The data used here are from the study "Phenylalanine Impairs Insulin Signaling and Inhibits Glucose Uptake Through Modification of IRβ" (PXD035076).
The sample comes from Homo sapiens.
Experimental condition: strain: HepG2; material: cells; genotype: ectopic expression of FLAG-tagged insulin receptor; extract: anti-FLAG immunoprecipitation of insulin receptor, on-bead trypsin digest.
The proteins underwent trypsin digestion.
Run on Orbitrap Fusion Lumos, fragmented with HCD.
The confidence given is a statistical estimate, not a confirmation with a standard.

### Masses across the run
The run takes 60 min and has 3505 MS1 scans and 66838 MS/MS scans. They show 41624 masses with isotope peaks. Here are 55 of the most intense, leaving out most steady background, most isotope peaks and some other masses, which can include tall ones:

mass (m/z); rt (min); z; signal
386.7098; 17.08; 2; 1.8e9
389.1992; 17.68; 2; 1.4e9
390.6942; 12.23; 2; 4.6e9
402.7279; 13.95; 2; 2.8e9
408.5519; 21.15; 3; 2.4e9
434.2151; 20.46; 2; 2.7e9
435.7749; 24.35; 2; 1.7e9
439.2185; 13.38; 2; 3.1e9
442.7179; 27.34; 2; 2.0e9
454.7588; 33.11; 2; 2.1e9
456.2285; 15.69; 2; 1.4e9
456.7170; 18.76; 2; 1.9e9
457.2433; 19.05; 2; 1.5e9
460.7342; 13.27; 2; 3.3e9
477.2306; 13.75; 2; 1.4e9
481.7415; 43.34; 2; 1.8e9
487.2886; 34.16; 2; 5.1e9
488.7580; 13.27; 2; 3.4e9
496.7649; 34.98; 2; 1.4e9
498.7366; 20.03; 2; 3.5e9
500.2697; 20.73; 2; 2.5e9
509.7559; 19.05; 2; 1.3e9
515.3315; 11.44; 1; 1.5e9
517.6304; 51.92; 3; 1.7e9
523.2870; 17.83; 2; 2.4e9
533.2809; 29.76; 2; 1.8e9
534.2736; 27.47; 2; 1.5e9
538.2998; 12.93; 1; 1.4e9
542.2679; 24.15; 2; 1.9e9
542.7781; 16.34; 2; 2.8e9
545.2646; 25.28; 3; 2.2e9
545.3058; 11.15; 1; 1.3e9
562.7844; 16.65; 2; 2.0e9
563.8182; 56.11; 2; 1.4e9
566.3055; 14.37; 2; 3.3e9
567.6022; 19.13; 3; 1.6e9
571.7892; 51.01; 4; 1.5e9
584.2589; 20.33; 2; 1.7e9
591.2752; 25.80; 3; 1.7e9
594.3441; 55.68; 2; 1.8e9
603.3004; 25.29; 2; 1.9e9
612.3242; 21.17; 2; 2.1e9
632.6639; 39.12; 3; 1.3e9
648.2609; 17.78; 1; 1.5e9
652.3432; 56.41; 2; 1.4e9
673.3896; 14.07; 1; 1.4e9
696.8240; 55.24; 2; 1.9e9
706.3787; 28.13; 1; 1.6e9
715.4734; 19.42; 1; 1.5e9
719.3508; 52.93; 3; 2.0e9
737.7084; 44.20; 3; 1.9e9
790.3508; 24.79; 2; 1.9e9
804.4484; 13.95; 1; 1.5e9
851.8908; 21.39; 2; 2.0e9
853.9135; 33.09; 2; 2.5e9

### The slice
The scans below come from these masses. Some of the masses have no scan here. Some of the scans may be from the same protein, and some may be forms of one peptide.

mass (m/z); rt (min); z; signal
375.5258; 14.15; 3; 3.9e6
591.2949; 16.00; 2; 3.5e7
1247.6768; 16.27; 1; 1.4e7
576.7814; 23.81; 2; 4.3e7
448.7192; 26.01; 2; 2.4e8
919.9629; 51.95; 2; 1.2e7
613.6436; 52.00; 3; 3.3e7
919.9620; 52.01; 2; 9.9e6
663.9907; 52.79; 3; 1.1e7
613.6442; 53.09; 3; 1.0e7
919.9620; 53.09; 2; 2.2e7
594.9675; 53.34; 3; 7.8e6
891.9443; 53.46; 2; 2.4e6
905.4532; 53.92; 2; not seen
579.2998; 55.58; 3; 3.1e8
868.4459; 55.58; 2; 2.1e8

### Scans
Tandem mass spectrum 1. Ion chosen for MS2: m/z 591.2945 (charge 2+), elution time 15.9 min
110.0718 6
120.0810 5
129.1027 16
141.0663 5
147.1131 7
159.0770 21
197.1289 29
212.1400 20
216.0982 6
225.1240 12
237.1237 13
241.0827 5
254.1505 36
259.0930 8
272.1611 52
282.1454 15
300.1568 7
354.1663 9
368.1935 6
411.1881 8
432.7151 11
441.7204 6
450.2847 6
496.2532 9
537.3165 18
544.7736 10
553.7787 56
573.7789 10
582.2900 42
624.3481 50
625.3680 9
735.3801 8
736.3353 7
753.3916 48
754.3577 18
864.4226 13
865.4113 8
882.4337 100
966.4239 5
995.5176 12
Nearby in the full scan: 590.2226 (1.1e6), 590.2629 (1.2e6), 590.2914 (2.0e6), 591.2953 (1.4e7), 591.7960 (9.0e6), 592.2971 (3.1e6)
Identified fragments: 147.1131 y1, 450.2847 y3, 537.3165 y4, 624.3481 y5, 753.3916 y6, 882.4337 y7, 441.7204 y7²⁺, 995.5176 y8, 300.1568 b2, 129.1027 y1-H2O, 735.3801 y6-H2O, 368.1935 y6-H2O²⁺, 864.4226 y7-H2O, 865.4113 y7-NH3, 432.7151 y7-H2O²⁺, 282.1454 b2-H2O, 411.1881 b3-H2O, 159.0770 a1, 272.1611 a2, 582.2900 parent-H2O²⁺, 241.0827 EE-H2O internal, 259.0930 EE internal, 120.0810 imm(F)
Top hit: E(cam)LEESSFRK (more likely than not) / (cam)-ELEESSFRK (less likely)
Positional isomers that this scan does not fully resolve.
Source protein: Insulin receptor (INSR, P06213)

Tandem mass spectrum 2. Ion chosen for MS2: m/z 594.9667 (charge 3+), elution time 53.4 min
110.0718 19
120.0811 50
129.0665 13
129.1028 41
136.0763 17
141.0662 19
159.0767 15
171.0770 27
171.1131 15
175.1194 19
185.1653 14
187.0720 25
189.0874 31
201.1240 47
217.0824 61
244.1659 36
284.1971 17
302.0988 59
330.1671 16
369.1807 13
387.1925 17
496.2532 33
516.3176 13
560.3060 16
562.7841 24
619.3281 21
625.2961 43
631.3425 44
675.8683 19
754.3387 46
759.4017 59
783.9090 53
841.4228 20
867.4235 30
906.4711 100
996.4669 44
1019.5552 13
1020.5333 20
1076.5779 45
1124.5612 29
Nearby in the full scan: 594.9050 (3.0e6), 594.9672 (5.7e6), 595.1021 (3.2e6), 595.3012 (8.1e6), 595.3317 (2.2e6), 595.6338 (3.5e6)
Identified fragments: 175.1194 y1, 496.2532 y4, 625.2961 y5, 754.3387 y6, 867.4235 y7, 996.4669 y8, 1124.5612 y9, 562.7841 y9²⁺, 619.3281 y10²⁺, 675.8683 y11²⁺, 783.9090 y13²⁺, 841.4228 y14²⁺, 217.0824 b2, 189.0874 a2, 330.1671 SQ(deam)I internal, 120.0811 imm(F)
Top hit: TDSQ(deam)ILKELEESSFR (highly likely)
Source protein: Insulin receptor (INSR, P06213)

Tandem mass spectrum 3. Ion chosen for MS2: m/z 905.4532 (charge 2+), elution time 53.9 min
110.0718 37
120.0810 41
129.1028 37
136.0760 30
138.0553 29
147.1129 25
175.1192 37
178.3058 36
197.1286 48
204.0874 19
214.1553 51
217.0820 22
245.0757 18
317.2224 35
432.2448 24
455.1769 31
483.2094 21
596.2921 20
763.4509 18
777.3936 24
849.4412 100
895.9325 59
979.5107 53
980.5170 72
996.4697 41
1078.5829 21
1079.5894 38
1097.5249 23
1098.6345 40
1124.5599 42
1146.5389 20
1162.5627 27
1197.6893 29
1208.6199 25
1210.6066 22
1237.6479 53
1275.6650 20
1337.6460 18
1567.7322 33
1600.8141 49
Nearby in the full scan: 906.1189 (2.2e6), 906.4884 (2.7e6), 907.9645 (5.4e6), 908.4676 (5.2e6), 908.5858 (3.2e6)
Identified fragments: no ion series assigned
Top hit: unassigned

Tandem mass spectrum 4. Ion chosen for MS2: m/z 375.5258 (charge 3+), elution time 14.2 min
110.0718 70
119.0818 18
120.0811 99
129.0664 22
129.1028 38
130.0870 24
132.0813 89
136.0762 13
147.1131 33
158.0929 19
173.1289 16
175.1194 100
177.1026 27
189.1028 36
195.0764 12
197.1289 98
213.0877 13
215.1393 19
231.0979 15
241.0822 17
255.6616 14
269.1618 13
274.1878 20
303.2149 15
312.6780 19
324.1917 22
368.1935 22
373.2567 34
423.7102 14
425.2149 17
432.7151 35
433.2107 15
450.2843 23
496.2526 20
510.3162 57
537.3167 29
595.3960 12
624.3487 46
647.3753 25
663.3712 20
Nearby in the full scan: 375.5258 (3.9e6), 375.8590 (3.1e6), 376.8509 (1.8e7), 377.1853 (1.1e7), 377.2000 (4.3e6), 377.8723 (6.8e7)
Identified fragments: 147.1131 y1, 303.2149 y2, 450.2843 y3, 537.3167 y4, 269.1618 y4²⁺, 624.3487 y5, 312.6780 y5²⁺, 129.1028 y1-H2O, 130.0870 y1-NH3, 368.1935 y6-H2O²⁺, 432.7151 y7-H2O²⁺, 433.2107 y7-NH3²⁺, 215.1393 a2, 120.0811 imm(F)
Top hit: ELEESSFRK (almost certain)
Source protein: Insulin receptor (INSR, P06213)

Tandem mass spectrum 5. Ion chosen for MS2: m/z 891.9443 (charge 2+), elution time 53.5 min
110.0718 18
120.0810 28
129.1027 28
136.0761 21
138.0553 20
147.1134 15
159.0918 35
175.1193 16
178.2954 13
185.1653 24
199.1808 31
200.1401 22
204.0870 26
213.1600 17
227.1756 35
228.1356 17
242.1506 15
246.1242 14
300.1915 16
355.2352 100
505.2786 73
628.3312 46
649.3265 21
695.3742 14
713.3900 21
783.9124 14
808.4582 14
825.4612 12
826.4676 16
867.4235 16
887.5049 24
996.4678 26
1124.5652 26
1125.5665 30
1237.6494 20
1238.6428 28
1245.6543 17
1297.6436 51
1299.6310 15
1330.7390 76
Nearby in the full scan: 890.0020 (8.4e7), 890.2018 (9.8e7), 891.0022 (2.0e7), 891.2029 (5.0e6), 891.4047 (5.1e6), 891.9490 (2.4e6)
Same neutral mass as scan 2, at another charge and at about the same time. Recurring here: scan 2's y1, y7, y8, y9 and y13²⁺.
Identified fragments: 175.1193 y1, 867.4235 y7, 996.4678 y8, 1124.5652 y9, 1237.6494 y10, 783.9124 y13²⁺, 120.0810 imm(F), 1125.5665 y9 13C, 1238.6428 y10 13C
Top hit: TDSQ(deam)ILKELEESSFR (highly likely)
Source protein: Insulin receptor (INSR, P06213)

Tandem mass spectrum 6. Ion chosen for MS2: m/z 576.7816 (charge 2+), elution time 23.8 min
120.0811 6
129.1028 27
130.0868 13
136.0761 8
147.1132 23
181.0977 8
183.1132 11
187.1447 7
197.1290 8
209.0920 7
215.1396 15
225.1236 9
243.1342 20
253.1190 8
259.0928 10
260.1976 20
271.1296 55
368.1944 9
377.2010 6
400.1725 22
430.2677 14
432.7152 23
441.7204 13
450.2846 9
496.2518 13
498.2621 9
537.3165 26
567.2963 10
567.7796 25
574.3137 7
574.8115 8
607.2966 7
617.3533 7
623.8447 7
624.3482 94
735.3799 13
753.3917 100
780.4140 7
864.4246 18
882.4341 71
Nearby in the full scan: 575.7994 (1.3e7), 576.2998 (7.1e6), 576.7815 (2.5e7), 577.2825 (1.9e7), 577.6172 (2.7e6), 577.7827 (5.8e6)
Relative to scan 4, this peptide measures about 27.99 Da heavier. Recurring here: scan 4's y1, y3, y4 and y5.
Identified fragments: 147.1132 y1, 450.2846 y3, 537.3165 y4, 624.3482 y5, 753.3917 y6, 377.2010 y6²⁺, 882.4341 y7, 441.7204 y7²⁺, 498.2621 y8²⁺, 271.1296 b2, 400.1725 b3, 129.1028 y1-H2O, 130.0868 y1-NH3, 735.3799 y6-H2O, 368.1944 y6-H2O²⁺, 864.4246 y7-H2O, 432.7152 y7-H2O²⁺, 253.1190 b2-H2O, 243.1342 a2, 567.7796 parent-H2O²⁺, 259.0928 EE internal, 120.0811 imm(F)
Top hit: (fo)-ELEESSFRK (highly likely)
Source protein: Insulin receptor (INSR, P06213)

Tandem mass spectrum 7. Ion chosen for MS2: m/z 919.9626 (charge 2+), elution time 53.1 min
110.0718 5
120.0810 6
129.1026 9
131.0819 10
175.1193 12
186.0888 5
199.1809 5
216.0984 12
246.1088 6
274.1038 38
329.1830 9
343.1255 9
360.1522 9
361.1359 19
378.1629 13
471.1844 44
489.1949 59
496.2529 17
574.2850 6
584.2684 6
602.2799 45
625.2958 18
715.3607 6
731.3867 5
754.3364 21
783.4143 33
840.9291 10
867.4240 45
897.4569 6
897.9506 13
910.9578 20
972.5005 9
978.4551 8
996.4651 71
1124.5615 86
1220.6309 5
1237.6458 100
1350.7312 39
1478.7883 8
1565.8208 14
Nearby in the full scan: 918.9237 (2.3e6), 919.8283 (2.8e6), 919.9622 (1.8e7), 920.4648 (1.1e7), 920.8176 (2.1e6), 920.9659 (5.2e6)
Against scan 2, the neutral mass is about 56.03 Da heavier. The peaks in common include scan 2's y1, y4, y5, y6, y7, y8 and y9.
Identified fragments: 175.1193 y1, 496.2529 y4, 625.2958 y5, 754.3364 y6, 867.4240 y7, 996.4651 y8, 1124.5615 y9, 1237.6458 y10, 1350.7312 y11, 1478.7883 y12, 1565.8208 y13, 783.4143 y13²⁺, 840.9291 y14²⁺, 274.1038 b2, 361.1359 b3, 489.1949 b4, 602.2799 b5, 715.3607 b6, 972.5005 b8, 978.4551 y8-H2O, 731.3867 y12-NH3²⁺, 343.1255 b3-H2O, 471.1844 b4-H2O, 584.2684 b5-H2O, 131.0819 a1, 246.1088 a2, 574.2850 a5, 910.9578 parent-H2O²⁺, 216.0984 SQ internal, 329.1830 SQI internal, 120.0810 imm(F)
Top hit: (cam)-TDSQILKELEESSFR (highly likely)
Source protein: Insulin receptor (INSR, P06213)

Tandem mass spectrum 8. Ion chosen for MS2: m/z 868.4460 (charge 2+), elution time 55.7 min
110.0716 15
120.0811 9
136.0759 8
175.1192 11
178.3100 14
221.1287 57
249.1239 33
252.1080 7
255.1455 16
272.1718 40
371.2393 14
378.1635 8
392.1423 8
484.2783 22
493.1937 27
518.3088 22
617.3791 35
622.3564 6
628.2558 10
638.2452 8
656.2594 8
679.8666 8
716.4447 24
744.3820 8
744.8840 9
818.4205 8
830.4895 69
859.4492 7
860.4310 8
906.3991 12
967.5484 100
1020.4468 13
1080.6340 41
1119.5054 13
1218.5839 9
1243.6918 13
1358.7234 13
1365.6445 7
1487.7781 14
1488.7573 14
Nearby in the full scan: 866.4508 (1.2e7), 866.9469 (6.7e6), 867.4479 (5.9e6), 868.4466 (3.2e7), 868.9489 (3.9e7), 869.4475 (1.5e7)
Identified fragments: 175.1192 y1, 272.1718 y2, 371.2393 y3, 518.3088 y4, 617.3791 y5, 716.4447 y6, 830.4895 y7, 967.5484 y8, 484.2783 y8²⁺, 1080.6340 y9, 1243.6918 y10, 622.3564 y10²⁺, 1358.7234 y11, 679.8666 y11²⁺, 1487.7781 y12, 744.3820 y12²⁺, 249.1239 b2, 378.1635 b3, 493.1937 b4, 656.2594 b5, 906.3991 b7, 1020.4468 b8, 1119.5054 b9, 1218.5839 b10, 1365.6445 b11, 255.1455 y2-NH3, 638.2452 b5-H2O, 221.1287 a2, 859.4492 parent-H2O²⁺, 252.1080 HN internal, 110.0716 imm(H), 120.0811 imm(F), 136.0759 imm(Y), 744.8840 y12²⁺ 13C
Top hit: TFEDYLHNVVFVPR (almost certain)
Source protein: Insulin receptor (INSR, P06213)

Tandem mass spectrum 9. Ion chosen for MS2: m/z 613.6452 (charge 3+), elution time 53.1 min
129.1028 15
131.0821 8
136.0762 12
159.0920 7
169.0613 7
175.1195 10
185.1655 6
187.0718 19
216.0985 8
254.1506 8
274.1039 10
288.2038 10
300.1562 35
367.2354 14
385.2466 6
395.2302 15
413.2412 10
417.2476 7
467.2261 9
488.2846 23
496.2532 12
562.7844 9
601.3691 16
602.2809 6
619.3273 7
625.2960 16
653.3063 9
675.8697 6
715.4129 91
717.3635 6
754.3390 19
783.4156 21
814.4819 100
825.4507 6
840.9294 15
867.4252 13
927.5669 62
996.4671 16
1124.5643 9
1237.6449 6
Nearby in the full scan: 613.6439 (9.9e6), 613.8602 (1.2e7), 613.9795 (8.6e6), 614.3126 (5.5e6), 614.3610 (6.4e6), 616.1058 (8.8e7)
Same neutral mass as scan 7, at another charge and at about the same time. The peaks in common include that scan's y5, y6, y7, y8, y9, y10, y13²⁺ and y14²⁺.
Identified fragments: 175.1195 y1, 496.2532 y4, 625.2960 y5, 754.3390 y6, 867.4252 y7, 996.4671 y8, 1124.5643 y9, 562.7844 y9²⁺, 1237.6449 y10, 619.3273 y10²⁺, 675.8697 y11²⁺, 783.4156 y13²⁺, 840.9294 y14²⁺, 274.1039 b2, 602.2809 b5, 825.4507 b7-H2O, 131.0821 a1
Top hit: (cam)-TDSQILKELEESSFR (about even) / TD(cam)SQILKELEESSFR (less likely)
Positional isomers that this scan does not fully resolve.
Source protein: Insulin receptor (INSR, P06213), if the peptide is right

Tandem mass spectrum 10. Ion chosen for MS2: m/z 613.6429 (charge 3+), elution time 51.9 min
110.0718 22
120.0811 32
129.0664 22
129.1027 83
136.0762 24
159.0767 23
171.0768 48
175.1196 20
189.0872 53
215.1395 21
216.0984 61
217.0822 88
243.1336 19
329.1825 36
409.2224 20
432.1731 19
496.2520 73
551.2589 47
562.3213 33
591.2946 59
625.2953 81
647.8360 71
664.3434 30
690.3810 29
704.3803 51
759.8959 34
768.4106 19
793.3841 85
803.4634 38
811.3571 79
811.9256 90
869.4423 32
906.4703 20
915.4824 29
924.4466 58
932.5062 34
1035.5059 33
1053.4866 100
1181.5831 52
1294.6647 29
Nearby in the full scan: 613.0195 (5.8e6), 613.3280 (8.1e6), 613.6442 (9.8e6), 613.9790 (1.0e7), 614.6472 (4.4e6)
Same neutral mass as scan 7, in a different charge state. A modification may sit on another residue here, which would move the fragments between the two sites. Recurring here: scan 7's y1, y4 and y5.
Identified fragments: 175.1196 y1, 409.2224 y3, 496.2520 y4, 625.2953 y5, 811.3571 y6, 924.4466 y7, 1053.4866 y8, 1181.5831 y9, 591.2946 y9²⁺, 1294.6647 y10, 647.8360 y10²⁺, 704.3803 y11²⁺, 768.4106 y12²⁺, 811.9256 y13²⁺, 869.4423 y14²⁺, 217.0822 b2, 432.1731 b4, 915.4824 b8, 759.8959 y12-NH3²⁺, 189.0872 a2, 215.1395 EL-CO internal, 216.0984 SQ internal, 243.1336 EL internal, 329.1825 SQI internal, 120.0811 imm(F)
Top hit: TDSQILKELE(cam)ESSFR (highly likely)
Source protein: Insulin receptor (INSR, P06213)

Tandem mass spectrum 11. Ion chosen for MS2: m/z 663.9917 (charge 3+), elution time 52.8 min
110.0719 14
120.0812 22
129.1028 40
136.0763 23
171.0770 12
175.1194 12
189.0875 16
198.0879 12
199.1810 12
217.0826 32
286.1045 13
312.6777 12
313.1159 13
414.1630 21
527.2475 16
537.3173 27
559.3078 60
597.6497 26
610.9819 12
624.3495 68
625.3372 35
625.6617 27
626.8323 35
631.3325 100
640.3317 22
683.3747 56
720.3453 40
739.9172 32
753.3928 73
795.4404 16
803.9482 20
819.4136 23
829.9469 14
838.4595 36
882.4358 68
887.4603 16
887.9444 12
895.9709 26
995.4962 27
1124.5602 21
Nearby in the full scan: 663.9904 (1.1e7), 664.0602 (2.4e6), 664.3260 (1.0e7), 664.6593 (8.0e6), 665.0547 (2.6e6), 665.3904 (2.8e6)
Relative to scan 4, the neutral mass is about 865.40 Da heavier. Recurring here: that scan's y4, y5 and y5²⁺.
Identified fragments: 537.3173 y4, 624.3495 y5, 312.6777 y5²⁺, 753.3928 y6, 882.4358 y7, 1124.5602 y9, 626.8323 y10²⁺, 683.3747 y11²⁺, 739.9172 y12²⁺, 803.9482 y13²⁺, 217.0826 b2, 129.1028 y1-H2O, 795.4404 y13-NH3²⁺, 838.4595 y14-H3PO4²⁺, 895.9709 y15-H3PO4²⁺, 286.1045 b3-H3PO4, 414.1630 b4-H3PO4, 527.2475 b5-H3PO4, 640.3317 b6-H3PO4, 189.0875 a2, 631.3325 parent-H3PO4³⁺, 120.0812 imm(F)
Top hit: TDS(ph)QILKELEESSFRK (almost certain)
Source protein: Insulin receptor (INSR, P06213)

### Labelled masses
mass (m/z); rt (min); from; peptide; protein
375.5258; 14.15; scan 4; ELEESSFRK; INSR
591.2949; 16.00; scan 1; E(cam)LEESSFRK (site uncertain); INSR
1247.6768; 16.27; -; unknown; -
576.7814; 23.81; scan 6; (fo)-ELEESSFRK; INSR
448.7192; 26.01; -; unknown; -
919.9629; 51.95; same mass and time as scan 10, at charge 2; TDSQILKELE(cam)ESSFR; INSR
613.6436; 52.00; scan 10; TDSQILKELE(cam)ESSFR; INSR
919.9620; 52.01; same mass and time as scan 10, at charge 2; TDSQILKELE(cam)ESSFR; INSR
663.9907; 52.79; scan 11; TDS(ph)QILKELEESSFRK; INSR
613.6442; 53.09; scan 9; (cam)-TDSQILKELEESSFR (uncertain); INSR, if the peptide is right
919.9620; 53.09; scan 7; (cam)-TDSQILKELEESSFR; INSR
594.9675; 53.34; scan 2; TDSQ(deam)ILKELEESSFR; INSR
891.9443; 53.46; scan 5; TDSQ(deam)ILKELEESSFR; INSR
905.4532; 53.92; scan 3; unknown; -
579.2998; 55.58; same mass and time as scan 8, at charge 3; TFEDYLHNVVFVPR; INSR
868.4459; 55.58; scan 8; TFEDYLHNVVFVPR; INSR

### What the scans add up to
- Scans 1, 2, 4, 5, 6, 7, 8, 10 and 11: 4 peptides of Insulin receptor (INSR, P06213). These scans cover residues 715-744 of its 1382 residues. Scan 9 may belong here too.